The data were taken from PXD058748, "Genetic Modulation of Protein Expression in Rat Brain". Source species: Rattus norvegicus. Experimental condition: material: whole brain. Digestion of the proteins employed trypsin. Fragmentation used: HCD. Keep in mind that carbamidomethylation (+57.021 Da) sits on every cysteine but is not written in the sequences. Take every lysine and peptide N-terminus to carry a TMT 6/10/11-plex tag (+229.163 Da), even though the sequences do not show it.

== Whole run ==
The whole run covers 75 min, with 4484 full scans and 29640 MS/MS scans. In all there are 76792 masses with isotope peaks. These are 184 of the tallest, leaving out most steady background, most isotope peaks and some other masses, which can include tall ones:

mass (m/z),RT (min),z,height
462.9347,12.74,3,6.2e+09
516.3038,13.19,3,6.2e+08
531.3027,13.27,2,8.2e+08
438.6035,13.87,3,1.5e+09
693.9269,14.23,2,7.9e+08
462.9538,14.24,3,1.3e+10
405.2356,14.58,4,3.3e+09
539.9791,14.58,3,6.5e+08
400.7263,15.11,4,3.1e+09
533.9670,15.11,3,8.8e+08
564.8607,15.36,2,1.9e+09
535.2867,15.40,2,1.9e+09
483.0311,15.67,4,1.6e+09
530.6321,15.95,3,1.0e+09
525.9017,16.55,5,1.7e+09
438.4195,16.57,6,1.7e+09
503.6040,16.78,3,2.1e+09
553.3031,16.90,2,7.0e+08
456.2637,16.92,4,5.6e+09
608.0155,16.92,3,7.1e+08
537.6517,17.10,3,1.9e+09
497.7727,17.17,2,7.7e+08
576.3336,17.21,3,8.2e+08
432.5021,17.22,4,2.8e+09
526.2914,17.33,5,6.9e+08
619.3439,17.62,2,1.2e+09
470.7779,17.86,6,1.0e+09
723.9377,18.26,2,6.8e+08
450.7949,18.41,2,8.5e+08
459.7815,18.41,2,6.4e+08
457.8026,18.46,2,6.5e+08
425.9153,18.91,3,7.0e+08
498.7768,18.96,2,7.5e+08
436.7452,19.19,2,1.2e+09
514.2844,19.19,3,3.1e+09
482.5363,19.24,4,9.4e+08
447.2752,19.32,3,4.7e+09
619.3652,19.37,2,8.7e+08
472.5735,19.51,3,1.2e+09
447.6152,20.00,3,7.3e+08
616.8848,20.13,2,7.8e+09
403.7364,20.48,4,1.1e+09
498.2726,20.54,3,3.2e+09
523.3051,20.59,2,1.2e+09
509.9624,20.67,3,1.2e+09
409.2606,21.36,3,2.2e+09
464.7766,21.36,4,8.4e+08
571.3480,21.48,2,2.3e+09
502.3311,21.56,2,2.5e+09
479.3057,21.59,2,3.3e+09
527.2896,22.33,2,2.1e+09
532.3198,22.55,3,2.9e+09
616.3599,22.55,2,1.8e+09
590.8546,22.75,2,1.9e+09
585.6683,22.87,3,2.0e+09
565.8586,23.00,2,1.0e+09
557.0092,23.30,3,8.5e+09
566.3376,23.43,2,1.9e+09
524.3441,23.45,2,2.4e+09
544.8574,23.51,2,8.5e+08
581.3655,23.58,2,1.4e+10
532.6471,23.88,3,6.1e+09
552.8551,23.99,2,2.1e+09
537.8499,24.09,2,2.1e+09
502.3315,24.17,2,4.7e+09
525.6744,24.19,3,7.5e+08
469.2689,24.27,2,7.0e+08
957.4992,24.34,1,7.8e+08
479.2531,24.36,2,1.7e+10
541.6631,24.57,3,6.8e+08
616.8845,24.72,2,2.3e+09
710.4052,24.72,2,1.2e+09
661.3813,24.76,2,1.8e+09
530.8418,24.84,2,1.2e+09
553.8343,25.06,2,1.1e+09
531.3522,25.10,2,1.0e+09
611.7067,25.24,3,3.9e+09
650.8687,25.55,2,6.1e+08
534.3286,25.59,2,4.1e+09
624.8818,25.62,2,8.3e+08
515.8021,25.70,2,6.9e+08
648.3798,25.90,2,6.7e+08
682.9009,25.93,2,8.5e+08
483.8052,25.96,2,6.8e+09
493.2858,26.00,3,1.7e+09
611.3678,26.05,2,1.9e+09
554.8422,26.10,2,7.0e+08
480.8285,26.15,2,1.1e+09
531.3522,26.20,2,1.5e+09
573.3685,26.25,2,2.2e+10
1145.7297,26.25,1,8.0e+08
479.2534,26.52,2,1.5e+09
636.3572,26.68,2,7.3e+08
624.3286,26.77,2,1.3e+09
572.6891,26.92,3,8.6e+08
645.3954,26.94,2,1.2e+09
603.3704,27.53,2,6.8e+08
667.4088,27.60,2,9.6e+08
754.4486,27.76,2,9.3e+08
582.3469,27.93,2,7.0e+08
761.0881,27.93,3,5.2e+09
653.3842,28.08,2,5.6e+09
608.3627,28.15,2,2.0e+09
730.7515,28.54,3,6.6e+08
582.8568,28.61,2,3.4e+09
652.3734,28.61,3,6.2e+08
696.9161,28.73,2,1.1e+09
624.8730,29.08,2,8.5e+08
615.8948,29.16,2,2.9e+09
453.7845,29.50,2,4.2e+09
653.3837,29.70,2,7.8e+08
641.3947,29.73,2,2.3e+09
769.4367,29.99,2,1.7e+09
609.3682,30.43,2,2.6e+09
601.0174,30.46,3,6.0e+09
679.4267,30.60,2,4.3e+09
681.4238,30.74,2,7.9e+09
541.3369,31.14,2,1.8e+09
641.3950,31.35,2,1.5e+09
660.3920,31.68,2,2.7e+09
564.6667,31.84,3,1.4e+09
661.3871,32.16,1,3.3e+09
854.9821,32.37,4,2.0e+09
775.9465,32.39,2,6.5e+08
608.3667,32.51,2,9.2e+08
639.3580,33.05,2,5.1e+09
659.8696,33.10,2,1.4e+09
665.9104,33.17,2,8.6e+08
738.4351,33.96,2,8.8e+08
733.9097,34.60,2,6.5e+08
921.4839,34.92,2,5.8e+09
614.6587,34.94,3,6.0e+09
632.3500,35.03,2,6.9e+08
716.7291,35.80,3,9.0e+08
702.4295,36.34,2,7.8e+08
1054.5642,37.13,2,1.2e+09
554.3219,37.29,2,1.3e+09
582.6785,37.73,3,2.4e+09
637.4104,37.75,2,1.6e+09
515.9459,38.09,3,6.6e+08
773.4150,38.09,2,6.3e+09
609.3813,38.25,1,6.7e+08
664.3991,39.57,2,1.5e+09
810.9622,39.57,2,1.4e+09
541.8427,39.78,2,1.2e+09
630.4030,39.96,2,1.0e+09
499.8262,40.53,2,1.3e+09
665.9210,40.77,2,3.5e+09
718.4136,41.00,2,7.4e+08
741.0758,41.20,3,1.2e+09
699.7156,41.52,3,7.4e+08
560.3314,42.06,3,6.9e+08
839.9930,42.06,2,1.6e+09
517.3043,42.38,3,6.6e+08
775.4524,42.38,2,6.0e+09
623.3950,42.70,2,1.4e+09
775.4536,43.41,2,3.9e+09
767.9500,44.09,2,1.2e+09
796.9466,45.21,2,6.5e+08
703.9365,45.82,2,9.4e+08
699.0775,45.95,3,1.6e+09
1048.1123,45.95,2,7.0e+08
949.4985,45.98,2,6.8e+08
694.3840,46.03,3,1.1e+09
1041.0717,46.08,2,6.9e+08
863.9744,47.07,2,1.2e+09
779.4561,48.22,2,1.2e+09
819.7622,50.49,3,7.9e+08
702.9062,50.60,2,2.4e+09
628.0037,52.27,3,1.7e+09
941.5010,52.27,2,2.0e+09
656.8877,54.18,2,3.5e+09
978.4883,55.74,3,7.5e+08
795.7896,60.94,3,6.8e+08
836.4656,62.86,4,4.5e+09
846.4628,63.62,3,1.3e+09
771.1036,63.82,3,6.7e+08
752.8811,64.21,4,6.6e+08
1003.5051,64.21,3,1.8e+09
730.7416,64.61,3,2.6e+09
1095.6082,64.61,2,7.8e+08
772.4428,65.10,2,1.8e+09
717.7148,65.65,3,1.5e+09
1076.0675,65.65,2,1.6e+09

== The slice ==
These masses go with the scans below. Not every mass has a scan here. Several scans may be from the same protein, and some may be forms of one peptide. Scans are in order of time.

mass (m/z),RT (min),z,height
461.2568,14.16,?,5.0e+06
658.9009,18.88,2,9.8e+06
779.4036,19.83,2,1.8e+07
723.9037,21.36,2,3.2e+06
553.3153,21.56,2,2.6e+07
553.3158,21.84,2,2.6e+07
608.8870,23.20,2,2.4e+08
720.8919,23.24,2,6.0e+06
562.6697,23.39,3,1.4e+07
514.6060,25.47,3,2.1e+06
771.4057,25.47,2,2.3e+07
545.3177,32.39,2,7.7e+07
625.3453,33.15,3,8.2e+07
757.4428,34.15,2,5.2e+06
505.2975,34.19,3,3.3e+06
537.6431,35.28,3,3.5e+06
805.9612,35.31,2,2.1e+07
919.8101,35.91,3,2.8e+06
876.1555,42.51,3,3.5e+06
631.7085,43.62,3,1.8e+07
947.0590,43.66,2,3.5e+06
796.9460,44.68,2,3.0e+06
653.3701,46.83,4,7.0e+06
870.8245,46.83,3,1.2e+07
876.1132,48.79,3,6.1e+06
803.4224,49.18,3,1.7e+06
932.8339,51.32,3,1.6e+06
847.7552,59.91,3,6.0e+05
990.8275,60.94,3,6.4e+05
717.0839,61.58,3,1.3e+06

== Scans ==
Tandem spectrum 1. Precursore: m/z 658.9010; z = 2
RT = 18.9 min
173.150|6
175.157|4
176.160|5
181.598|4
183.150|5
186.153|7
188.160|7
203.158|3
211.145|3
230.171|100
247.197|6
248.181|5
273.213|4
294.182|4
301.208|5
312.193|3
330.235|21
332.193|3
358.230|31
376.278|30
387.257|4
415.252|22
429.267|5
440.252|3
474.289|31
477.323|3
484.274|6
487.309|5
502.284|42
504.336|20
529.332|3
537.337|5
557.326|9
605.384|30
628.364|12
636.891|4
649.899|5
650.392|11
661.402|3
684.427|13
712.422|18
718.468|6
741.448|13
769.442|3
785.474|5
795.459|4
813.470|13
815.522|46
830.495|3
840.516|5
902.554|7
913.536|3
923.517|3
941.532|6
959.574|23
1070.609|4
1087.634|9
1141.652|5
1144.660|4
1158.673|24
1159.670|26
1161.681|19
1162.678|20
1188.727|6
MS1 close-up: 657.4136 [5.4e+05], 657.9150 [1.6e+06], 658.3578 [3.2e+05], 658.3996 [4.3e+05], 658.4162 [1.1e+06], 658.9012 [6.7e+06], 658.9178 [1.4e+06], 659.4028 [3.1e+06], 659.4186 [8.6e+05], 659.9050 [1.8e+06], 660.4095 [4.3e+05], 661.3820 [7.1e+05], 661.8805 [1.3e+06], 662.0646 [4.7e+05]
Marked peaks:
y(1)	376.278
y(2)	504.336
y(3)	605.384
y(4)	718.468
y(5)	815.522
y(6)	902.554
y(7)	959.574
b(1)	358.230
b(2)	415.252
b(3)	502.284
b(5)	712.422
b(6)	813.470
b(7)	941.532
y(2)-NH3	487.309
b(3)-H2O	484.274
b(6)-H2O	795.459
b(7)-H2O	923.517
a(1)	330.235
a(2)	387.257
a(3)	474.289
a(5)	684.427
a(6)	785.474
a(7)	913.536
p-H2O 2+	649.899
p-NH3 2+	650.392
internal-PL-CO	183.150
internal-PL	211.145
internal-PLT-H2O	294.182
internal-PLT	312.193
internal-PLTQ	440.252
whole tag	230.171
Candidates: {"QGSPLTQK": "secure"}
Protein: Spastin (Spast, B2RYN7)

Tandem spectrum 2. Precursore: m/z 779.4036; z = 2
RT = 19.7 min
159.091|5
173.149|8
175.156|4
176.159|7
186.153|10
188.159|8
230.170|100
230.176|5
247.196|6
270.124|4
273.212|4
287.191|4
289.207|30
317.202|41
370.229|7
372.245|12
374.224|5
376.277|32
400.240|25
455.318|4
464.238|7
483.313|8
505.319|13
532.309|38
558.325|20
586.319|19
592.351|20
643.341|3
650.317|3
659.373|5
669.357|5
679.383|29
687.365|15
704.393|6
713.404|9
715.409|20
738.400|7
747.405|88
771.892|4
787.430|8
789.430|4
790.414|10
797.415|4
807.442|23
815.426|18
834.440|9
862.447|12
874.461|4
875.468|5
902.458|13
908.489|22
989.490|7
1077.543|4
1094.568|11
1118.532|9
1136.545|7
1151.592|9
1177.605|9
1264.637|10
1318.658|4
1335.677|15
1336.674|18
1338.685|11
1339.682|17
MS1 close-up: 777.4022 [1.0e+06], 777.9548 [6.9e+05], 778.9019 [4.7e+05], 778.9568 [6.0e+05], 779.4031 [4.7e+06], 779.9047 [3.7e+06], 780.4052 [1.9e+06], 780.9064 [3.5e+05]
Marked peaks:
y(1)	376.277
y(2)	505.319
y(3)	592.351
y(4)	679.383
y(5)	807.442
y(6)	908.489
y(7)	1094.568
b(1)	317.202
b(2)	464.238
b(3)	650.317
y(5)-H2O	789.430
y(5)-NH3	790.414
y(7)-NH3	1077.543
y(8)-CH4SO	1177.605
b(2)-CH4SO	400.240
b(3)-CH4SO	586.319
b(4)-CH4SO	687.365
b(5)-CH4SO	815.426
b(6)-CH4SO	902.458
b(7)-CH4SO	989.490
b(8)-CH4SO	1118.532
a(1)	289.207
p-CH4SO 2+	747.405
imm. W	159.091
whole tag	230.170
Candidates: {"SM[Oxidation]WTQSSEK": "secure"}
Protein: MICOS complex subunit (Apool, A6IV95)

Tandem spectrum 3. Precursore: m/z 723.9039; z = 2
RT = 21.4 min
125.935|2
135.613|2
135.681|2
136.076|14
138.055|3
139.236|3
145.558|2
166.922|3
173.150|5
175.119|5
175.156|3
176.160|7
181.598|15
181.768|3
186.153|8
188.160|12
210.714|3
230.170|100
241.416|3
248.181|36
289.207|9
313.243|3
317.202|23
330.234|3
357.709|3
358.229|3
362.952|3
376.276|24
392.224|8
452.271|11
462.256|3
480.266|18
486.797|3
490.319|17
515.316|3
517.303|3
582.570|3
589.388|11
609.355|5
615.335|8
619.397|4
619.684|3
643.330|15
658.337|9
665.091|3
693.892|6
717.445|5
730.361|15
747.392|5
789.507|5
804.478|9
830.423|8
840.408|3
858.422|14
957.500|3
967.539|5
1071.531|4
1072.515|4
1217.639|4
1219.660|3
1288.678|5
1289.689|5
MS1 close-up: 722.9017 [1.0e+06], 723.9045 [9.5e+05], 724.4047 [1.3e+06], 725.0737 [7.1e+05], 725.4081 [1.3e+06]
Marked peaks:
y(1)	376.276
y(2)	490.319
y(3)	589.388
y(4)	717.445
y(5)	804.478
y(6)	967.539
b(1)	317.202
b(2)	480.266
b(3)	643.330
b(4)	730.361
b(5)	858.422
b(7)	1071.531
b(2)-H2O	462.256
b(5)-H2O	840.408
a(1)	289.207
a(2)	452.271
a(3)	615.335
a(5)	830.423
imm. Y	136.076
whole tag	230.170
Candidates: {"SYYSQVNK": "secure"}
Protein: Protein SCAI (Scai, A0A8I6GB80)

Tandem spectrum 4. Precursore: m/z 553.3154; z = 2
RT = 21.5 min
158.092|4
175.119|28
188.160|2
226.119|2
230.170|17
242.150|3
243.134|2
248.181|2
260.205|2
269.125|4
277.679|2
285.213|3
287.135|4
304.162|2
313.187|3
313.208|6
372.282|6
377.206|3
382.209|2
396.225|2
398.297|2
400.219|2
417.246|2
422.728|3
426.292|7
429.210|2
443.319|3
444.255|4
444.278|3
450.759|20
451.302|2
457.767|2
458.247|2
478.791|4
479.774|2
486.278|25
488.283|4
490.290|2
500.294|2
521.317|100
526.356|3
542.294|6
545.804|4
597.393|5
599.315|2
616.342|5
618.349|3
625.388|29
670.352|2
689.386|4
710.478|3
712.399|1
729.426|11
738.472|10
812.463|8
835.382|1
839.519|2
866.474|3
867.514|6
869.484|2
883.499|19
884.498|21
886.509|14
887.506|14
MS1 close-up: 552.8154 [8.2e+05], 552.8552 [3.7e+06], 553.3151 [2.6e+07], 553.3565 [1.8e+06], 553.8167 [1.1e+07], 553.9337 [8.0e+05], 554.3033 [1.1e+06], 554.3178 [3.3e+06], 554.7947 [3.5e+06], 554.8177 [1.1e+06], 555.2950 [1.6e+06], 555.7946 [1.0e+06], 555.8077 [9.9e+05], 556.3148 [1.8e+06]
Marked peaks:
y(1)	175.119
y(2)	304.162
y(3)	417.246
y(4)	488.283
y(5)	616.342
y(6)	729.426
b(1)	377.206
b(2)	490.290
b(3)	618.349
b(4)	689.386
y(1)-NH3	158.092
y(2)-NH3	287.135
y(3)-NH3	400.219
y(5)-NH3	599.315
y(6)-NH3	712.399
b(2)-CH4SO	426.292
b(4)-CH4SO	625.388
b(5)-CH4SO	738.472
b(6)-CH4SO	867.514
p-CH4SO 2+	521.317
whole tag	230.170
Candidates: {"M[Oxidation]LQALER": "uncertain", "M[Oxidation]LQAIER": "uncertain"}
Protein: Protein SCAI (Scai, A0A8I6GB80)

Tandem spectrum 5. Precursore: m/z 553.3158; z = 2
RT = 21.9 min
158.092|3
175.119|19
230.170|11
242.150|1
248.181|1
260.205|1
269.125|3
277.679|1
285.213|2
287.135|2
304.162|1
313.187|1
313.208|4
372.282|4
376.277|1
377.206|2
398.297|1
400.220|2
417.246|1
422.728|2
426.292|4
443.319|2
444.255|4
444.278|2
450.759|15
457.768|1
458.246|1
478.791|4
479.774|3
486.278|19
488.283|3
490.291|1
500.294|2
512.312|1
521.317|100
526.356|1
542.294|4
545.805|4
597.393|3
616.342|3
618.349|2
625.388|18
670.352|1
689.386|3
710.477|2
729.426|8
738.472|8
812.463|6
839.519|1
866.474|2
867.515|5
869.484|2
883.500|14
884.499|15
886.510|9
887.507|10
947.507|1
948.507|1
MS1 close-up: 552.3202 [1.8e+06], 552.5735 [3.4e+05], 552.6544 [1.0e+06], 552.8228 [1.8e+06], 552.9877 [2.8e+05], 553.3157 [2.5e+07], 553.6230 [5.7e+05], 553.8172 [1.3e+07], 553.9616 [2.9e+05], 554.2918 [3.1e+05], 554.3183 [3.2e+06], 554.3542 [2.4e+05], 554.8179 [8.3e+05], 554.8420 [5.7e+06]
Marked peaks:
y(1)	175.119
y(2)	304.162
y(3)	417.246
y(4)	488.283
y(5)	616.342
y(6)	729.426
b(1)	377.206
b(2)	490.291
b(3)	618.349
b(4)	689.386
y(1)-NH3	158.092
y(2)-NH3	287.135
y(3)-NH3	400.220
b(2)-CH4SO	426.292
b(4)-CH4SO	625.388
b(5)-CH4SO	738.472
b(6)-CH4SO	867.515
p-CH4SO 2+	521.317
whole tag	230.170
Candidates: {"M[Oxidation]LQALER": "uncertain", "M[Oxidation]LQAIER": "uncertain"}
Protein: Protein SCAI (Scai, A0A8I6GB80)

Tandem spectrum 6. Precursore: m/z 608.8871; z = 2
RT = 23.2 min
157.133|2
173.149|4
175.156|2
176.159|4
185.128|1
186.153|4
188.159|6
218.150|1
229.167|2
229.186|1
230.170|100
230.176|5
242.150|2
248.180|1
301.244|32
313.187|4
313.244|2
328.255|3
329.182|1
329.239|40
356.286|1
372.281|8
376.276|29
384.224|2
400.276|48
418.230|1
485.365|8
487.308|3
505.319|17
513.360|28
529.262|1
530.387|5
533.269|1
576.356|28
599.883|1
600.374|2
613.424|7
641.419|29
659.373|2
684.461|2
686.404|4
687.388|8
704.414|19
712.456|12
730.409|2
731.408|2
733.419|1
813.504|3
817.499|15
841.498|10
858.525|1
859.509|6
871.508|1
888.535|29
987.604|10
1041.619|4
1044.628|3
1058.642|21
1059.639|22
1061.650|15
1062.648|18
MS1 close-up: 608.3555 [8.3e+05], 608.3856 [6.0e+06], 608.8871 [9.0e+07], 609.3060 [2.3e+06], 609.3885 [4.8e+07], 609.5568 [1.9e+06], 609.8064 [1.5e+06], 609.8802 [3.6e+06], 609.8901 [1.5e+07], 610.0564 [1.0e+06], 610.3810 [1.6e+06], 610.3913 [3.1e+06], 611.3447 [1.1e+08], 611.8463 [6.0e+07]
Marked peaks:
y(1)	376.276
y(2)	505.319
y(3)	576.356
y(4)	704.414
y(5)	817.499
y(6)	888.535
b(1)	329.239
b(2)	400.276
b(3)	513.360
b(4)	641.419
b(5)	712.456
b(6)	841.498
y(2)-H2O	487.308
y(4)-H2O	686.404
y(4)-NH3	687.388
y(6)-NH3	871.508
a(1)	301.244
a(2)	372.281
a(3)	485.365
a(4)	613.424
a(5)	684.461
a(6)	813.504
p-H2O 2+	599.883
p-NH3 2+	600.374
internal-AL-CO	157.133
internal-AL	185.128
internal-LQ	242.150
internal-ALQ	313.187
internal-ALQA	384.224
whole tag	230.170
Candidates: {"VALQAEK": "secure"}
Protein: Pterin-4-alpha-carbinolamine dehydratase (Pcbd1, P61459)

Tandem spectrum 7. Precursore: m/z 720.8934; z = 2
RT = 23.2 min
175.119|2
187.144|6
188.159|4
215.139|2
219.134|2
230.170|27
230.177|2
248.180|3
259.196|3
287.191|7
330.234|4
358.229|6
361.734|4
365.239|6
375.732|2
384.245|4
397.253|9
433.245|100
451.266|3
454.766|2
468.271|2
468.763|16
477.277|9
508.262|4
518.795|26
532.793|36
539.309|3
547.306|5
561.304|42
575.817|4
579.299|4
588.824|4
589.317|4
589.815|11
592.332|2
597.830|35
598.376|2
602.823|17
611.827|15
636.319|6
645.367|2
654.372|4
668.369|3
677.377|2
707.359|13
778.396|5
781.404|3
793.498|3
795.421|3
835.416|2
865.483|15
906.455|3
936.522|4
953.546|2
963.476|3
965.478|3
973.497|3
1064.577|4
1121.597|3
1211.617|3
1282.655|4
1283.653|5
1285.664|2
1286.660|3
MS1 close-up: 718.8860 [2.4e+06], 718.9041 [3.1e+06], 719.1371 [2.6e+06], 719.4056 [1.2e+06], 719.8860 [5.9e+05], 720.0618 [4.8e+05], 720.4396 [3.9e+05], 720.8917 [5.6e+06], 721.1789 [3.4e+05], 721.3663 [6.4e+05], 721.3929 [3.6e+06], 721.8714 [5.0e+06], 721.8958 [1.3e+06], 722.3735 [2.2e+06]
Marked peaks:
y(1)	175.119
b(1)	287.191
b(2)	384.245
b(4)	598.376
b(8)	973.497
y(4)-NH3	451.266
a(1)	259.196
whole tag	230.170
Candidates: {"GPLTACSGPPVR": "probable"}
Protein: Transmembrane protein 198 (Tmem198, A6JW38)

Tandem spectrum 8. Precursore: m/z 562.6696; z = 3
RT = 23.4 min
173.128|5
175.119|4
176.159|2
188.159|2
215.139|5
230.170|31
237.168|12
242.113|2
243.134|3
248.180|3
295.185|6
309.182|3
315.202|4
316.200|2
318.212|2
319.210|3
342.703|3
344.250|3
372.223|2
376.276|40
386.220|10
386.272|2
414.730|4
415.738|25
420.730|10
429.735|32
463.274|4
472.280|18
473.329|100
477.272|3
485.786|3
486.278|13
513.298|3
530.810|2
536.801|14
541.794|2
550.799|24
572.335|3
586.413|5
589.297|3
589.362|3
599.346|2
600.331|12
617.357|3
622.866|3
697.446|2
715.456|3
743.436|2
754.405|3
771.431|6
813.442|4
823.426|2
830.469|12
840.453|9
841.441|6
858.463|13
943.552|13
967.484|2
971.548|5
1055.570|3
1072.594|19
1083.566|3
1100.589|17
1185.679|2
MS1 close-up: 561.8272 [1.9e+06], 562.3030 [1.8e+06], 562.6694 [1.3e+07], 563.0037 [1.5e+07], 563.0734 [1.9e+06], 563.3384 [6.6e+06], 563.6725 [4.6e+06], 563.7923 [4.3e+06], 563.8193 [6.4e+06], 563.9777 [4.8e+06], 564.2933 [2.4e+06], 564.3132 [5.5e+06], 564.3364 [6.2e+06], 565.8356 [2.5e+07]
Marked peaks:
y(1)	376.276
y(2)	473.329
y(2) 2+	237.168
y(3)	586.413
y(4)	715.456
b(1)	386.272
b(4)	617.357
b(4) 2+	309.182
b(6)	771.431
b(6) 2+	386.220
b(7)	858.463
b(7) 2+	429.735
b(8)	971.548
b(8) 2+	486.278
b(9)	1100.589
b(9) 2+	550.799
y(4)-H2O	697.446
b(3)-NH3	513.298
b(4)-H2O	599.346
b(4)-NH3	600.331
b(6)-NH3	754.405
b(7)-H2O	840.453
b(7)-NH3	841.441
b(7)-H2O 2+	420.730
b(8)-H2O 2+	477.272
b(9)-NH3	1083.566
b(9)-H2O 2+	541.794
a(4)	589.362
a(6)	743.436
a(7)	830.469
a(8)	943.552
a(9)	1072.594
internal-LE-CO	215.139
internal-SPG	242.113
internal-LE	243.134
whole tag	230.170
Candidates: {"RGSSPGSLEIPK": "secure"}
Protein: Ral GTPase-activating protein subunit alpha-1 (Ralgapa1, O55007)

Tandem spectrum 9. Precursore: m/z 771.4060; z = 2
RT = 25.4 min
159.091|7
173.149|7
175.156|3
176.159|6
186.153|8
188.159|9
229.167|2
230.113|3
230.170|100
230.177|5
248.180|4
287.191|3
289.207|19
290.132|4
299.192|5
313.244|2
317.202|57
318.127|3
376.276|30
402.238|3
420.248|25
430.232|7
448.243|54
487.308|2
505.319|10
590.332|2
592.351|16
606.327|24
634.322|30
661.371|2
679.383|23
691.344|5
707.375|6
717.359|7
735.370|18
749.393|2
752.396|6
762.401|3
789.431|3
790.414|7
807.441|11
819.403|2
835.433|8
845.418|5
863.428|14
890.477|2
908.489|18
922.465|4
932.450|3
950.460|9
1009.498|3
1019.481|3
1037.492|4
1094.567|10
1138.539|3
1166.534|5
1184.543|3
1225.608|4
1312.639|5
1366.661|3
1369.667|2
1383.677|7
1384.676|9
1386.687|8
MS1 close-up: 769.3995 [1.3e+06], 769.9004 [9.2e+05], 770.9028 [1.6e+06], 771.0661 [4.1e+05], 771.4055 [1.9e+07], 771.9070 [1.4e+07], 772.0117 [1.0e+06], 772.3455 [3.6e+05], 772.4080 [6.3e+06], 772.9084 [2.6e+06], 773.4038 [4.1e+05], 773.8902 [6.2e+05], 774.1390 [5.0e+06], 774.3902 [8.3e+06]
Compared with scan 2, the neutral mass is about 16.00 Da lighter. Recurring here: scan 2's b(1), y(1), y(2), y(3), y(4), y(5), y(6) and y(7). Shifted by that mass: scan 2's b(2) to 448.243, b(3) to 634.322.
Marked peaks:
y(1)	376.276
y(2)	505.319
y(3)	592.351
y(4)	679.383
y(5)	807.441
y(6)	908.489
y(7)	1094.567
y(8)	1225.608
b(1)	317.202
b(2)	448.243
b(3)	634.322
b(4)	735.370
b(5)	863.428
b(6)	950.460
b(7)	1037.492
b(8)	1166.534
y(2)-H2O	487.308
y(4)-H2O	661.371
y(5)-H2O	789.431
y(5)-NH3	790.414
y(6)-H2O	890.477
b(2)-H2O	430.232
b(4)-H2O	717.359
b(5)-H2O	845.418
b(6)-H2O	932.450
b(7)-H2O	1019.481
a(1)	289.207
a(2)	420.248
a(3)	606.327
a(4)	707.375
a(5)	835.433
a(6)	922.465
a(7)	1009.498
a(8)	1138.539
p-H2O 2+	762.401
internal-TQ	230.113
internal-MW-CO	290.132
internal-MW	318.127
imm. W	159.091
whole tag	230.170
Candidates: {"SMWTQSSEK": "secure"}
Protein: MICOS complex subunit (Apool, A6IV95)

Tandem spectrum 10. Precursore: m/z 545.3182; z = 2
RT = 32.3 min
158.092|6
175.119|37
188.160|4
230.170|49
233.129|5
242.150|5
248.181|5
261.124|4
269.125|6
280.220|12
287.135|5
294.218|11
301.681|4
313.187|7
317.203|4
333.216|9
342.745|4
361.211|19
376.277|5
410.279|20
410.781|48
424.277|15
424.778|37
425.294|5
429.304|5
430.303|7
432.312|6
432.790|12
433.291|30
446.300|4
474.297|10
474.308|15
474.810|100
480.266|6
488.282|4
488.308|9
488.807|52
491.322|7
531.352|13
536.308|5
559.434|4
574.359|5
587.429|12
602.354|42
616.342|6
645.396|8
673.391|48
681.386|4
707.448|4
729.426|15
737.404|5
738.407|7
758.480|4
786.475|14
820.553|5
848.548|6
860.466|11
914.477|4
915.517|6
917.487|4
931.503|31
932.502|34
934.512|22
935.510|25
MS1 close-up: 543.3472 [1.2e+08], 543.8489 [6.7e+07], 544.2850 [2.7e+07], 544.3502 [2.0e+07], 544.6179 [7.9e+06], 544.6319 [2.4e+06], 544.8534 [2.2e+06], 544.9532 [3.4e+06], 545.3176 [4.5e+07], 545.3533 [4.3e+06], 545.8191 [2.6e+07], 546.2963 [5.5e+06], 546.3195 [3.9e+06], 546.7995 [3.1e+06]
Marked peaks:
y(1)	175.119
y(4)	488.282
y(5)	616.342
y(6)	729.426
b(1)	361.211
b(2)	474.297
b(3)	602.354
b(4)	673.391
b(5)	786.475
b(6)	915.517
y(1)-NH3	158.092
y(2)-NH3	287.135
a(1)	333.216
a(2)	446.300
a(3)	574.359
a(4)	645.396
a(5)	758.480
p-H2O 2+	536.308
internal-LQA	313.187
whole tag	230.170
Candidates: {"MLQALER": "uncertain", "MLQAIER": "uncertain"}
Protein: Protein SCAI (Scai, A0A8I6GB80)

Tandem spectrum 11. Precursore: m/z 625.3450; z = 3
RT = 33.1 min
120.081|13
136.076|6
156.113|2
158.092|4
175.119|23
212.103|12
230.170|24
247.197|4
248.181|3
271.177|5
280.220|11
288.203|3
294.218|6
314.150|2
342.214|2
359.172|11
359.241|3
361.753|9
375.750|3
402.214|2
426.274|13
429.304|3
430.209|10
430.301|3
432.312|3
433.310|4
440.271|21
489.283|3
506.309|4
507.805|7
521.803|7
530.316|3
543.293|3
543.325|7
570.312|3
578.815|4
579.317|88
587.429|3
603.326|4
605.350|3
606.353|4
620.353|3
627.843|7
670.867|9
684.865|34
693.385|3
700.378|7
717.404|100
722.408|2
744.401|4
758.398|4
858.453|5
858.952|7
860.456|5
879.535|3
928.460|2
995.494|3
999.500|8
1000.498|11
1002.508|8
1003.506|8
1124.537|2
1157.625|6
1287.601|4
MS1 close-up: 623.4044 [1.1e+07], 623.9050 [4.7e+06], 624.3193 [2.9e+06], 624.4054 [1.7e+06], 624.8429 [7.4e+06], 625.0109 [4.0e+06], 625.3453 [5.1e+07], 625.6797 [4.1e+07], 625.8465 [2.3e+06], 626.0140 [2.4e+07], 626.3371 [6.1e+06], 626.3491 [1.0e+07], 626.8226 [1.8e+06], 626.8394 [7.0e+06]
Marked peaks:
y(1)	175.119
y(2)	288.203
y(3)	359.241
y(4)	506.309
y(5)	620.353
y(6)	717.404
y(8)	995.494
y(9)	1124.537
y(10)	1287.601
b(1)	587.429
b(1) 2+	294.218
b(2) 2+	375.750
b(3)	879.535
b(3) 2+	440.271
b(4) 2+	521.803
b(5)	1157.625
b(5) 2+	579.317
b(6) 2+	627.843
b(7) 2+	684.865
b(8) 2+	758.398
y(1)-NH3	158.092
y(2)-NH3	271.177
y(3)-NH3	342.214
y(4)-NH3	489.283
y(5)-NH3	603.326
y(6)-NH3	700.378
b(5)-H2O 2+	570.312
internal-PN	212.103
internal-PNF	359.172
internal-PNFA	430.209
internal-PNFAI	543.293
imm. F	120.081
imm. Y	136.076
whole tag	230.170
Candidates: {"KYEYDPNFAIR": "secure"}
Protein: 5'-nucleotidase domain containing 3 (Nt5dc3, D3ZAI6)

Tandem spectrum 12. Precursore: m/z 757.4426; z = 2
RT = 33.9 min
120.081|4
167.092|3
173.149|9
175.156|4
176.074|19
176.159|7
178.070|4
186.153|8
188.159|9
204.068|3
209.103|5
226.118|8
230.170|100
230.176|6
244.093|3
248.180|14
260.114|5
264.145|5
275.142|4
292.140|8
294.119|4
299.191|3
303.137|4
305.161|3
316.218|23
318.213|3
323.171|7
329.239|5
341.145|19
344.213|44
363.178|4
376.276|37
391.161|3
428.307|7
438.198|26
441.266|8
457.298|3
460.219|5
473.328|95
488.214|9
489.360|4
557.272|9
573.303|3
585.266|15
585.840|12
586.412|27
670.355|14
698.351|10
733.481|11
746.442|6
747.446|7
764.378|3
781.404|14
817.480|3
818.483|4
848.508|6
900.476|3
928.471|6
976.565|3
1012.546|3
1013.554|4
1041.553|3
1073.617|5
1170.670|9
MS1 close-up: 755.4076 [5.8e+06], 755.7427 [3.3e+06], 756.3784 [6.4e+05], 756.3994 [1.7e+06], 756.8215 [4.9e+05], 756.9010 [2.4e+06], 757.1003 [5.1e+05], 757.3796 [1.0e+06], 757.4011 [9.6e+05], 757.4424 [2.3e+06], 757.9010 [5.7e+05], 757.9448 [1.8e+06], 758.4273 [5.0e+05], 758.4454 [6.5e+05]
Marked peaks:
y(1)	376.276
y(2)	473.328
y(3)	586.412
y(4)	733.481
y(5)	848.508
y(6)	976.565
y(7)	1073.617
y(8)	1170.670
y(8) 2+	585.840
b(1)	344.213
b(2)	441.266
b(5)	781.404
b(6)	928.471
b(7)	1041.553
b(5)-NH3	764.378
a(1)	316.218
a(6)	900.476
internal-PQ	226.118
internal-QD	244.093
internal-PPQ	323.171
internal-PQD	341.145
internal-QDF	391.161
internal-PPQD	438.198
internal-PQDF	488.214
internal-PPQDF	585.266
internal-PPQDFL	698.351
imm. F	120.081
whole tag	230.170
Candidates: {"NPPQDFLPK": "secure"}
Protein: MICOS complex subunit (Apool, A6IV95)

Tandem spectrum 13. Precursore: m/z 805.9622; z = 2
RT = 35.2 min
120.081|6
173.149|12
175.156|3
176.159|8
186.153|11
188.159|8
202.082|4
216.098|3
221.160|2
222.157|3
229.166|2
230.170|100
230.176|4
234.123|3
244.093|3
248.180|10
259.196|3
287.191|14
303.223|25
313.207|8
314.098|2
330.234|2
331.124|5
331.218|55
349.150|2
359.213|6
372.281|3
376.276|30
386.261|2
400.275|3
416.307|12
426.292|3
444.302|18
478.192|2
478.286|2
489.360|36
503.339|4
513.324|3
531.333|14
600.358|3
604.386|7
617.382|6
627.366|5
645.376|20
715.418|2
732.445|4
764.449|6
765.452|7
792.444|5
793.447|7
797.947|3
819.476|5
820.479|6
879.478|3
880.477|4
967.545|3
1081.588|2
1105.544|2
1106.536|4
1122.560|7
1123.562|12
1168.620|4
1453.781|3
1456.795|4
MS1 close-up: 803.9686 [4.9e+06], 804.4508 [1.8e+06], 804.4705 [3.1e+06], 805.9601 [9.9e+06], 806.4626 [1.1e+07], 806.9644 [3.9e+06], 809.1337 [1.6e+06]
Marked peaks:
y(1)	376.276
y(2)	489.360
y(3)	604.386
y(4)	732.445
y(5)	819.476
b(1)	331.218
b(2)	444.302
b(3)	531.333
b(4)	645.376
b(5)	792.444
b(6)	879.478
b(8)	1122.560
y(4)-NH3	715.418
b(2)-H2O	426.292
b(3)-H2O	513.324
b(4)-H2O	627.366
b(8)-NH3	1105.544
a(1)	303.223
a(2)	416.307
a(3)	503.339
a(4)	617.382
a(5)	764.449
internal-SN	202.082
internal-SQ	216.098
internal-QD	244.093
internal-SQD	331.124
internal-SNF	349.150
internal-FSQD	478.192
imm. F	120.081
whole tag	230.170
y(5) 13C	820.479
Candidates: {"TISNFSQDIK": "secure"}
Protein: Plastin 1 (Pls1, A0A0G2QC04)

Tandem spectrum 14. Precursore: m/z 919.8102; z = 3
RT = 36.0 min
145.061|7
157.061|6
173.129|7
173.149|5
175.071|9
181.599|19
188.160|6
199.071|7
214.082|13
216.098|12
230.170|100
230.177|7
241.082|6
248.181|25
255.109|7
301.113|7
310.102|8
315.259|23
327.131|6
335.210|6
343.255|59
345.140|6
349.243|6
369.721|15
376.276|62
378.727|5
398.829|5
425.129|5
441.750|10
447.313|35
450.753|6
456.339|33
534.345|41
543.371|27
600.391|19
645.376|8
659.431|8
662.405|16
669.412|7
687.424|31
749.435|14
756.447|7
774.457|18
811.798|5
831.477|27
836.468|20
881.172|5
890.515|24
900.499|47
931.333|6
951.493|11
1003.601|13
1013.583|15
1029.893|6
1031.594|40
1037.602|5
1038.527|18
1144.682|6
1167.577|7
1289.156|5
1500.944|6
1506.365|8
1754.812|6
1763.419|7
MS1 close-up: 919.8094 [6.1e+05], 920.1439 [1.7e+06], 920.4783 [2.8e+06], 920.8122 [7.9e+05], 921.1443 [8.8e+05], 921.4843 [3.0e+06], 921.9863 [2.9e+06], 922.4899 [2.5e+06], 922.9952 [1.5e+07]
Marked peaks:
y(1)	376.276
y(2)	447.313
y(3)	534.345
y(4)	662.405
y(5)	749.435
y(6)	836.468
y(7)	951.493
y(8)	1038.527
y(9)	1167.577
b(1)	343.255
b(2)	456.339
b(3)	543.371
b(4)	600.391
b(5)	687.424
b(6)	774.457
b(7)	831.477
b(9)	1031.594
b(10)	1144.682
y(4)-NH3	645.376
b(5)-H2O	669.412
b(6)-H2O	756.447
b(8)-H2O	900.499
b(9)-H2O	1013.583
a(1)	315.259
a(5)	659.431
a(9)	1003.601
internal-SG	145.061
internal-SS-H2O	157.061
internal-SS	175.071
internal-SQ	216.098
internal-SQE-H2O	327.131
internal-SQE	345.140
whole tag	230.170
Candidates: {"IISGSSGSLLSSGSQESDSSQSAK": "secure"}
Protein: FERM domain containing 4A (Frmd4a, A0A8I6AR03)

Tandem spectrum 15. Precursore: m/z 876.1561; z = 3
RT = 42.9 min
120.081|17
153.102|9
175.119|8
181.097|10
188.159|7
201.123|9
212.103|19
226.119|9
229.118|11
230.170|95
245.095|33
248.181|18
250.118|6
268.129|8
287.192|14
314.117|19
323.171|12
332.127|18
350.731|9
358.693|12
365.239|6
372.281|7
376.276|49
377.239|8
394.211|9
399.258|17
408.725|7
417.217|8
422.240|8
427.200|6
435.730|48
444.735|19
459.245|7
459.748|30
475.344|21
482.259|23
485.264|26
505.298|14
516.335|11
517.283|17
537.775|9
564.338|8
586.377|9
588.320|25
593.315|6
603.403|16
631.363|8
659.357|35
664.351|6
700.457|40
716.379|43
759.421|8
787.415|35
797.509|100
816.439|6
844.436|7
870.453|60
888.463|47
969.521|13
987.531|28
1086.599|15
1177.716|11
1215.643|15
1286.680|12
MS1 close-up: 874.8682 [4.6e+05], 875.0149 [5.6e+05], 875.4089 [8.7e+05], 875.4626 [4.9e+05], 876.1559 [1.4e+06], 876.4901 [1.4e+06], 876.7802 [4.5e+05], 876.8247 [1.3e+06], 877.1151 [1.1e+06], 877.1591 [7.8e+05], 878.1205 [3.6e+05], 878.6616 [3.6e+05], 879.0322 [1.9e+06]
Marked peaks:
y(1)	376.276
y(2)	475.344
y(3)	603.403
y(4)	700.457
y(4) 2+	350.731
y(5)	797.509
y(5) 2+	399.258
b(1)	287.192
b(3)	517.283
b(4)	588.320
b(5)	659.357
b(6)	716.379
b(7)	787.415
b(8)	888.463
b(9)	987.531
b(10)	1086.599
b(11)	1215.643
b(12)	1286.680
y(3)-NH3	586.377
y(9)-CH4SO	1177.716
b(8)-H2O	870.453
b(9)-H2O	969.521
a(5)	631.363
a(7)	759.421
internal-TV	201.123
internal-PQ	226.119
internal-VE	229.118
internal-PM[Oxidation]	245.095
internal-PM[Oxidation]S-H2O	314.117
internal-PPQ	323.171
internal-PM[Oxidation]S	332.127
internal-PPQV	422.240
whole tag	230.170
Candidates: {"GTEAAGATVVEAVPM[Oxidation]SLPPQVK": "secure"}
Protein: Alpha-1-antiproteinase (Serpina1, P17475)

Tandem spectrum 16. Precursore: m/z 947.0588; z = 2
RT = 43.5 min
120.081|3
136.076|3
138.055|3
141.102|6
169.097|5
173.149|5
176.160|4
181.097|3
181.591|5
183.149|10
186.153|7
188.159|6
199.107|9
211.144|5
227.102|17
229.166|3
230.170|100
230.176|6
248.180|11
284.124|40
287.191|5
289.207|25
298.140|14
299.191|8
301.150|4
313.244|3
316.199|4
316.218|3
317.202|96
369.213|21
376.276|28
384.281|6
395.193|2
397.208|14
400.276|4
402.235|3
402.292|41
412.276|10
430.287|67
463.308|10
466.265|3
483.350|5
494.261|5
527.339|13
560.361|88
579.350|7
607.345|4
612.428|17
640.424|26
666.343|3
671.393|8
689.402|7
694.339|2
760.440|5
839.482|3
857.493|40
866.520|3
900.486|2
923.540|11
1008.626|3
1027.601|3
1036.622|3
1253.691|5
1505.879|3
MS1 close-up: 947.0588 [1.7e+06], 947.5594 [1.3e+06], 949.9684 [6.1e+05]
Marked peaks:
y(1)	376.276
y(2)	463.308
y(3)	560.361
y(4)	689.402
y(5)	760.440
y(6)	857.493
y(8)	1027.601
y(10)	1253.691
b(1)	317.202
b(2)	430.287
b(3)	527.339
b(4)	640.424
b(6)	866.520
b(7)	923.540
b(8)	1036.622
y(4)-H2O	671.393
y(6)-H2O	839.482
b(2)-H2O	412.276
a(1)	289.207
a(2)	402.292
a(4)	612.428
a(8)	1008.626
internal-PA-CO	141.102
internal-PA	169.097
internal-LP-CO	183.149
internal-PE-CO	199.107
internal-LP	211.144
internal-PE	227.102
internal-PEG	284.124
internal-PAE	298.140
internal-PAEP	395.193
internal-LPEG	397.208
internal-PLPEG	494.261
internal-PLPEGL	607.345
whole tag	230.170
Candidates: {"SLPLPEGLPAEPSK": "secure"}
Protein: Proline-rich transmembrane protein 3 (Prrt3, D3ZWQ0)

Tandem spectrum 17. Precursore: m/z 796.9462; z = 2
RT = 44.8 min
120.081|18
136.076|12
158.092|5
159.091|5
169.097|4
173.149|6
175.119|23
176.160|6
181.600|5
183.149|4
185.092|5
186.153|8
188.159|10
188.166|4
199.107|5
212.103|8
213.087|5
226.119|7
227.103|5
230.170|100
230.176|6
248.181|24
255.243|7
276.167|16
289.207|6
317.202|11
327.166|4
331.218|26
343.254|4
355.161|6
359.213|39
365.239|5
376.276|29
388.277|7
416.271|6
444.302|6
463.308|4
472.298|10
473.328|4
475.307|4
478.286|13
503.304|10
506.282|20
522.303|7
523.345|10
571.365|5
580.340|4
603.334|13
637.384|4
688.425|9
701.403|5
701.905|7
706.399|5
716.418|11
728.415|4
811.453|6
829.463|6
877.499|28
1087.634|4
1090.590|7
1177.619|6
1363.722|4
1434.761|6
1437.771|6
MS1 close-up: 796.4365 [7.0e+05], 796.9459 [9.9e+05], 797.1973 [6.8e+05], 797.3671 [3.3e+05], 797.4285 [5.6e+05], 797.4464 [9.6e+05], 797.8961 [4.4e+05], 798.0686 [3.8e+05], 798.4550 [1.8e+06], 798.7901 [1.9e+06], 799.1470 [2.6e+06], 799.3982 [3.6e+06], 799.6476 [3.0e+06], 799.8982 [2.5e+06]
Marked peaks:
y(1)	175.119
y(4)	522.303
y(9)	1090.590
y(10)	1177.619
b(1)	317.202
b(2)	416.271
b(3)	503.304
b(5)	728.415
b(6)	829.463
y(1)-NH3	158.092
b(6)-H2O	811.453
a(1)	289.207
a(2)	388.277
a(3)	475.307
imm. Y	136.076
whole tag	230.170
Candidates: {"SVSPQTLEAYIR": "secure"}
Protein: Spastin (Spast, B2RYN7)

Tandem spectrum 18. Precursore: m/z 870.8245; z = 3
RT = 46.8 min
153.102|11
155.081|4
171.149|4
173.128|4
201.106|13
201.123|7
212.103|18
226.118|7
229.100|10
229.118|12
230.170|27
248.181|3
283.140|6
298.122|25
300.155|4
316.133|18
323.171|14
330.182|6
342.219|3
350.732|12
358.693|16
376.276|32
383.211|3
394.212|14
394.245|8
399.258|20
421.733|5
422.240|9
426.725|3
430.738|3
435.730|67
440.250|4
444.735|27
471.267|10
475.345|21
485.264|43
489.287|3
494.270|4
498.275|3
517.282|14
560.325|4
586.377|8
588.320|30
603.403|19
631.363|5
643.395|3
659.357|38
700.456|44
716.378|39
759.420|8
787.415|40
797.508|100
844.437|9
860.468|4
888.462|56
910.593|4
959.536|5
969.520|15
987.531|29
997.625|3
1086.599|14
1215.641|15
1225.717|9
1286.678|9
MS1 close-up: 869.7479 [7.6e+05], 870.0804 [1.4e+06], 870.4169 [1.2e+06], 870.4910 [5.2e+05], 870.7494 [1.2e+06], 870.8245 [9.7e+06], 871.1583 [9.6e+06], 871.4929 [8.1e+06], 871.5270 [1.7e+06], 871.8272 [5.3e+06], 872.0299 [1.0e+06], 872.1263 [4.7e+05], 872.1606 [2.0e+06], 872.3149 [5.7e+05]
Against scan 15, this peptide measures about 15.99 Da lighter. Recurring here: scan 15's b(12), y(1), y(2), y(3), y(4), y(4) 2+, y(5) and y(5) 2+.
Marked peaks:
y(1)	376.276
y(2)	475.345
y(3)	603.403
y(4)	700.456
y(4) 2+	350.732
y(5)	797.508
y(5) 2+	399.258
y(6)	910.593
y(7)	997.625
y(9)	1225.717
b(3)	517.282
b(4)	588.320
b(5)	659.357
b(6)	716.378
b(7)	787.415
b(8)	888.462
b(9)	987.531
b(10)	1086.599
b(11)	1215.641
b(12)	1286.678
y(3)-NH3	586.377
y(4)-NH3 2+	342.219
b(9)-H2O	969.520
a(3)	489.287
a(4)	560.325
a(5)	631.363
a(7)	759.420
a(8)	860.468
a(9)	959.536
internal-TV-CO	173.128
internal-PM-CO	201.106
internal-TV	201.123
internal-PQ	226.118
internal-PM	229.100
internal-VE	229.118
internal-PMS-H2O	298.122
internal-VEA	300.155
internal-PMS	316.133
internal-PPQ	323.171
internal-PPQV	422.240
whole tag	230.170
Candidates: {"GTEAAGATVVEAVPMSLPPQVK": "secure"}
Protein: Alpha-1-antiproteinase (Serpina1, P17475)

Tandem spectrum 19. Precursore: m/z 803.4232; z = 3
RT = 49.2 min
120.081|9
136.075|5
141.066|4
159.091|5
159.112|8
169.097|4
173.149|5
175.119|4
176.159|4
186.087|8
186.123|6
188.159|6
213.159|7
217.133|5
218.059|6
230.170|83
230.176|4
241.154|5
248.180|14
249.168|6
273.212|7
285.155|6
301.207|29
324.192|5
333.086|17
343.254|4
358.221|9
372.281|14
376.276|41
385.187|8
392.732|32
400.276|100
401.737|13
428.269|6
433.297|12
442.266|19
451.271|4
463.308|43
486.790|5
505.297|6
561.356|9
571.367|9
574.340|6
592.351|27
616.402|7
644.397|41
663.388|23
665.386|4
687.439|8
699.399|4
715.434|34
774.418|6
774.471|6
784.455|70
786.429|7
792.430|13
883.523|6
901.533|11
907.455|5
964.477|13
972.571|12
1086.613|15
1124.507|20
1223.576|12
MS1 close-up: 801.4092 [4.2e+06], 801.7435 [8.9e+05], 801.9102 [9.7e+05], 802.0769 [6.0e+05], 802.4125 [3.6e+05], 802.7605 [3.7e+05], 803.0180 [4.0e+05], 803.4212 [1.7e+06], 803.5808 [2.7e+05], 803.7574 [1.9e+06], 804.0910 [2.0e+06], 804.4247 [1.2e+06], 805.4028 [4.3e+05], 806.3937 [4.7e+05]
Marked peaks:
y(1)	376.276
y(2)	463.308
y(3)	592.351
y(4)	663.388
y(5)	792.430
y(6)	907.455
y(7)	964.477
y(8)	1124.507
y(9)	1223.576
b(1)	301.207
b(2)	400.276
b(4)	644.397
b(5)	715.434
b(7)	901.533
b(8)	972.571
b(9)	1086.613
y(3)-H2O	574.340
y(5)-H2O	774.418
b(6)-H2O	784.455
b(7)-H2O	883.523
a(1)	273.212
a(2)	372.281
a(4)	616.402
a(5)	687.439
internal-AN	186.087
internal-CG	218.059
internal-VAN	285.155
internal-CGD	333.086
imm. F	120.081
whole tag	230.170
Candidates: {"AVPFASVANVVCGDEAESK": "secure"}
Protein: Complement component C1q receptor (Cd93, Q9ET61)

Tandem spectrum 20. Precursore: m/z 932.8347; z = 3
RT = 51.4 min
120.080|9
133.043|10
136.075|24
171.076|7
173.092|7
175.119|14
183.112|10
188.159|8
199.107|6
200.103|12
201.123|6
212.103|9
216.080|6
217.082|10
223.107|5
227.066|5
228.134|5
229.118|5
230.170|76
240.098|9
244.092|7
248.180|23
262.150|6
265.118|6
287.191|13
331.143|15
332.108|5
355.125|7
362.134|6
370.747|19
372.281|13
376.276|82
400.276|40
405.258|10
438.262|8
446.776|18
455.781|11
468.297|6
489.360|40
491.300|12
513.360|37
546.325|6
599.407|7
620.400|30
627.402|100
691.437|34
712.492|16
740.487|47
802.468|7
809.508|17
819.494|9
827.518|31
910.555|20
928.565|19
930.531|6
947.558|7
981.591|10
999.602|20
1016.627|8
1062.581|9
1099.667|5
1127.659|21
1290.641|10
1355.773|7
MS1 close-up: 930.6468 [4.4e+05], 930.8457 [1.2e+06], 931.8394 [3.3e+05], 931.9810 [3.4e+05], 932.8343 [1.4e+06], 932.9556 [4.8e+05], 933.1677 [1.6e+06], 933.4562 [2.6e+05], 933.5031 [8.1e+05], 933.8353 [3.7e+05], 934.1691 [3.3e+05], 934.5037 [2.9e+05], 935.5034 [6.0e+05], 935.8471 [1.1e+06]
Marked peaks:
y(1)	376.276
y(2)	489.360
y(3)	620.400
y(4)	691.437
y(5)	819.494
y(6)	947.558
y(7)	1062.581
b(1)	287.191
b(2)	400.276
b(3)	513.360
b(4)	627.402
b(5)	740.487
b(6)	827.518
b(7)	928.565
b(8)	999.602
b(9)	1127.659
b(11)	1355.773
y(5)-NH3	802.468
y(6)-NH3	930.531
b(6)-H2O	809.508
b(7)-H2O	910.555
b(8)-H2O	981.591
a(2)	372.281
a(4)	599.407
a(5)	712.492
a(9)	1099.667
internal-TA	173.092
internal-LS-H2O	183.112
internal-AQ	200.103
internal-LS	201.123
internal-SE	217.082
internal-IN	228.134
internal-VE	229.118
internal-DQ	244.092
internal-QAM	331.143
internal-SED	332.108
imm. Y	136.075
whole tag	230.170
Candidates: {"GIINLSTAQVEYSEDQQAMLK": "secure"}
Protein: Kinesin-like protein KIF1B (Kif1b, O88658)

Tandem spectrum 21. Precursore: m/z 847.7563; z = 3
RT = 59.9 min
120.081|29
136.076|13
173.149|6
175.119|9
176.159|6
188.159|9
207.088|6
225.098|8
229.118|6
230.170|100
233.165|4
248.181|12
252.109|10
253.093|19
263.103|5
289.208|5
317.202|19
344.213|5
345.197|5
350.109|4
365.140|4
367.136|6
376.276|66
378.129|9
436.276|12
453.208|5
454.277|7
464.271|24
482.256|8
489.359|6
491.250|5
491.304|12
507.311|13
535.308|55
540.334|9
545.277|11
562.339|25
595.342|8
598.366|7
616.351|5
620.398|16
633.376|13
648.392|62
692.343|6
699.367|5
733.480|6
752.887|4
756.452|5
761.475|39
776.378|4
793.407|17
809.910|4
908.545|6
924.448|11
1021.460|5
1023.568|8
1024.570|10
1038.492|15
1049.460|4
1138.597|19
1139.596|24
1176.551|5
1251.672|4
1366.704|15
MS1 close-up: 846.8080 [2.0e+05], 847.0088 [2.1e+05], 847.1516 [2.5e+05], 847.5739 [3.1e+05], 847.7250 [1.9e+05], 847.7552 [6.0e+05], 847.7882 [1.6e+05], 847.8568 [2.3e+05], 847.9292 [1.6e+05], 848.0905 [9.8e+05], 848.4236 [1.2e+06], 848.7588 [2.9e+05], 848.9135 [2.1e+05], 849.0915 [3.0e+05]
Marked peaks:
y(1)	376.276
y(2)	491.304
y(3)	562.339
y(4)	633.376
y(5)	793.407
y(6)	924.448
y(7)	1038.492
b(1)	317.202
b(2)	464.271
b(3)	535.308
b(4)	648.392
b(5)	761.475
b(6)	908.545
b(7)	1023.568
b(8)	1138.597
b(9)	1251.672
b(10)	1366.704
y(4)-NH3	616.351
y(5)-NH3	776.378
y(7)-NH3	1021.460
a(1)	289.208
a(2)	436.276
a(3)	507.311
a(4)	620.398
a(5)	733.480
internal-DH-CO	225.098
internal-DI	229.118
internal-HN	252.109
internal-DH	253.093
internal-FD	263.103
internal-DHN	367.136
internal-FDD	378.129
imm. F	120.081
whole tag	230.170
b(7) 13C	1024.570
b(8) 13C	1139.596
Candidates: {"SFALLFDDIDHNMCAADK": "secure"}
Protein: Protein O-GlcNAcase (Oga, Q8VIJ5)

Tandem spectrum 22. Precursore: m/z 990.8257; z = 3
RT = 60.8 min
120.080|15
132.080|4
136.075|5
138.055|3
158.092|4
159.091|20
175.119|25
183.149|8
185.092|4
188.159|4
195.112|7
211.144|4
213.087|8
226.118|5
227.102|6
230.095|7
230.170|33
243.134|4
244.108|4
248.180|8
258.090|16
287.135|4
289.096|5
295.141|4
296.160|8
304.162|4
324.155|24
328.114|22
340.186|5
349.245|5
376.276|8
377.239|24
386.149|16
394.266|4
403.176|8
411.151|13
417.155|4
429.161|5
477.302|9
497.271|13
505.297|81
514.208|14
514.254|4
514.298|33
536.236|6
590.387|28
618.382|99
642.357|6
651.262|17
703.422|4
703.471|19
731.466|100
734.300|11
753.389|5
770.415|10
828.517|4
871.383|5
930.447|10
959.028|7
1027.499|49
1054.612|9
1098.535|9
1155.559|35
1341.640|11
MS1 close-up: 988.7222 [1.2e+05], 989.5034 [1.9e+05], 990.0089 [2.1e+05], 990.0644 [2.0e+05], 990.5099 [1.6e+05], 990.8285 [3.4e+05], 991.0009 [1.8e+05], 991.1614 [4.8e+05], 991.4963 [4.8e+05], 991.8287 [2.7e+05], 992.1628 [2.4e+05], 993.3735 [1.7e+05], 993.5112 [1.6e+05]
Marked peaks:
y(1)	175.119
y(2)	304.162
y(4)	514.298
y(5)	642.357
y(6)	770.415
y(7)	930.447
y(8)	1027.499
y(8) 2+	514.254
y(9)	1098.535
y(10)	1155.559
y(11)	1341.640
b(1)	377.239
b(2)	505.297
b(3)	618.382
b(4)	731.466
b(5)	828.517
b(7)	1054.612
y(1)-NH3	158.092
y(2)-NH3	287.135
y(4)-NH3	497.271
y(6)-NH3	753.389
a(1)	349.245
a(2)	477.302
a(3)	590.387
a(4)	703.471
internal-LP-CO	183.149
internal-PD-CO	185.092
internal-PP	195.112
internal-LP	211.144
internal-PD	213.087
internal-QP	226.118
internal-PE	227.102
internal-PC-CO	230.095
internal-LE	243.134
internal-WG	244.108
internal-PC	258.090
internal-CQ	289.096
internal-PPE	324.155
internal-PDD	328.114
internal-PLE	340.186
internal-PCQ	386.149
internal-CQQ	417.155
internal-PDDT	429.161
internal-PCQQ	514.208
internal-PPEPD	536.236
internal-PPEPDD	651.262
imm. F	120.080
imm. W	159.091
whole tag	230.170
Candidates: {"FQLLPPEPDDTFWGAPCQQPLER": "secure"}
Protein: Transmembrane protein 198 (Tmem198, A6JW38)

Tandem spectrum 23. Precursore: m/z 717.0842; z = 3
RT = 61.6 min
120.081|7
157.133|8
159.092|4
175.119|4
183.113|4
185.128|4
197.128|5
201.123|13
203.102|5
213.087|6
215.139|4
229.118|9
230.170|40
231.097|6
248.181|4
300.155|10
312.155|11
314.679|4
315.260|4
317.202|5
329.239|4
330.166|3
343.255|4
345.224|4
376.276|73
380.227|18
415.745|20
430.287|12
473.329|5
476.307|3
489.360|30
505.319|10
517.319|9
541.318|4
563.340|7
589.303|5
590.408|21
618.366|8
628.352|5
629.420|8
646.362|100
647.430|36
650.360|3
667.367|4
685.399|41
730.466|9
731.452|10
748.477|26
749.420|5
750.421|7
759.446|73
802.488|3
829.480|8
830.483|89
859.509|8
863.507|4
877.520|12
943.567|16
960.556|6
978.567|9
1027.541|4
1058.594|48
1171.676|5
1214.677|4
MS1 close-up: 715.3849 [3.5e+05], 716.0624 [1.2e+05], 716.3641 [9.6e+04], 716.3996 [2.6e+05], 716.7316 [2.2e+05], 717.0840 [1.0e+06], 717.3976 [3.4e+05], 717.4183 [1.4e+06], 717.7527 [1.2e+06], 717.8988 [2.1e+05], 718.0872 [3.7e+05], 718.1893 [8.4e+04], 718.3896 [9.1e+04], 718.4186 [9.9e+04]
Marked peaks:
y(1)	376.276
y(2)	489.360
y(3)	590.408
y(4)	647.430
y(5)	748.477
y(6)	877.520
y(7)	978.567
b(1)	317.202
b(2)	430.287
b(3)	517.319
b(4)	646.362
b(5)	759.446
b(6)	830.483
b(7)	943.567
b(8)	1058.594
b(9)	1171.676
y(4)-H2O	629.420
y(5)-H2O	730.466
y(5)-NH3	731.452
y(6)-H2O	859.509
y(7)-H2O	960.556
b(4)-H2O	628.352
a(4)	618.366
a(6)	802.488
internal-IA-CO	157.133
internal-LS-H2O	183.113
internal-IA	185.128
internal-LT-H2O	197.128
internal-LS	201.123
internal-TE-CO	203.102
internal-TE-H2O	213.087
internal-LT	215.139
internal-ID	229.118
internal-TE	231.097
internal-AID	300.155
internal-LSE-H2O	312.155
internal-LSE	330.166
whole tag	230.170
Candidates: {"SLSEIAIDLTETGTLK": "secure"}
Protein: FERM domain containing 4A (Frmd4a, A0A8I6AR03)

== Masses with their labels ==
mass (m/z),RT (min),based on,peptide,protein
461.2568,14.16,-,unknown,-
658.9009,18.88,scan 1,QGSPLTQK,Spast
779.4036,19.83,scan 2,SM[Oxidation]WTQSSEK,Apool
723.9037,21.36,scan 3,SYYSQVNK,Scai
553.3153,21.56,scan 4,M[Oxidation]LQALER (I or L uncertain),Scai
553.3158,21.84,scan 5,M[Oxidation]LQALER (I or L uncertain),Scai
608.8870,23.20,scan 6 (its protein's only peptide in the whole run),VALQAEK,Pcbd1 (rests on one peptide)
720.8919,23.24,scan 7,GPLTACSGPPVR,Tmem198
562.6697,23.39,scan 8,RGSSPGSLEIPK,Ralgapa1
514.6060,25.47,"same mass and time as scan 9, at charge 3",SMWTQSSEK,Apool
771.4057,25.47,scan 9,SMWTQSSEK,Apool
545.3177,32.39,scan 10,MLQALER (I or L uncertain),Scai
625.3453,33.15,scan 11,KYEYDPNFAIR,Nt5dc3
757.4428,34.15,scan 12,NPPQDFLPK,Apool
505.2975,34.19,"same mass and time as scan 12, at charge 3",NPPQDFLPK,Apool
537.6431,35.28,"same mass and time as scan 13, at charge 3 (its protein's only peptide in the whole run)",TISNFSQDIK,Pls1 (rests on one peptide)
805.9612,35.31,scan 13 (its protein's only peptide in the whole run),TISNFSQDIK,Pls1 (rests on one peptide)
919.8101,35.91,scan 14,IISGSSGSLLSSGSQESDSSQSAK,Frmd4a
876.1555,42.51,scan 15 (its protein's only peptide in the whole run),GTEAAGATVVEAVPM[Oxidation]SLPPQVK,Serpina1 (rests on one peptide)
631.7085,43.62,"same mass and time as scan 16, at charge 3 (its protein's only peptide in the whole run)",SLPLPEGLPAEPSK,Prrt3 (rests on one peptide)
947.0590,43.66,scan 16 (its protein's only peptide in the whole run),SLPLPEGLPAEPSK,Prrt3 (rests on one peptide)
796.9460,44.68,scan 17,SVSPQTLEAYIR,Spast
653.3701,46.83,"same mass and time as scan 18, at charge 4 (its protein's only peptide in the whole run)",GTEAAGATVVEAVPMSLPPQVK,Serpina1 (rests on one peptide)
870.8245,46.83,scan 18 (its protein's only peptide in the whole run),GTEAAGATVVEAVPMSLPPQVK,Serpina1 (rests on one peptide)
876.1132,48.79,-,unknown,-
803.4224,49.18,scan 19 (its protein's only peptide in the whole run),AVPFASVANVVCGDEAESK,Cd93 (rests on one peptide)
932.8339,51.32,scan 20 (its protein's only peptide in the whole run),GIINLSTAQVEYSEDQQAMLK,Kif1b (rests on one peptide)
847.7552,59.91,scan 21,SFALLFDDIDHNMCAADK,Oga
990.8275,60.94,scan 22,FQLLPPEPDDTFWGAPCQQPLER,Tmem198
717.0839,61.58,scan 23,SLSEIAIDLTETGTLK,Frmd4a

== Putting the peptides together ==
- Scans 1 and 17: 2 peptides of Spastin (Spast, B2RYN7). These scans cover residues 490-497 and 560-571 of its 581 residues.
- Scans 2, 9 and 12: 2 peptides of MICOS complex subunit (Apool, A6IV95). These scans cover residues 106-114 and 181-189 of its 265 residues.
- Scans 3, 4, 5 and 10: 2 peptides of Protein SCAI (Scai, A0A8I6GB80). These scans cover residues 162-169 and 301-307 of its 607 residues.
- Scans 7 and 22: 2 peptides of Transmembrane protein 198 (Tmem198, A6JW38). These scans cover residues 10-32 and 348-359 of its 360 residues.
- Scans 14 and 23: 2 peptides of FERM domain containing 4A (Frmd4a, A0A8I6AR03). These scans cover residues 366-381 and 394-417 of its 1079 residues.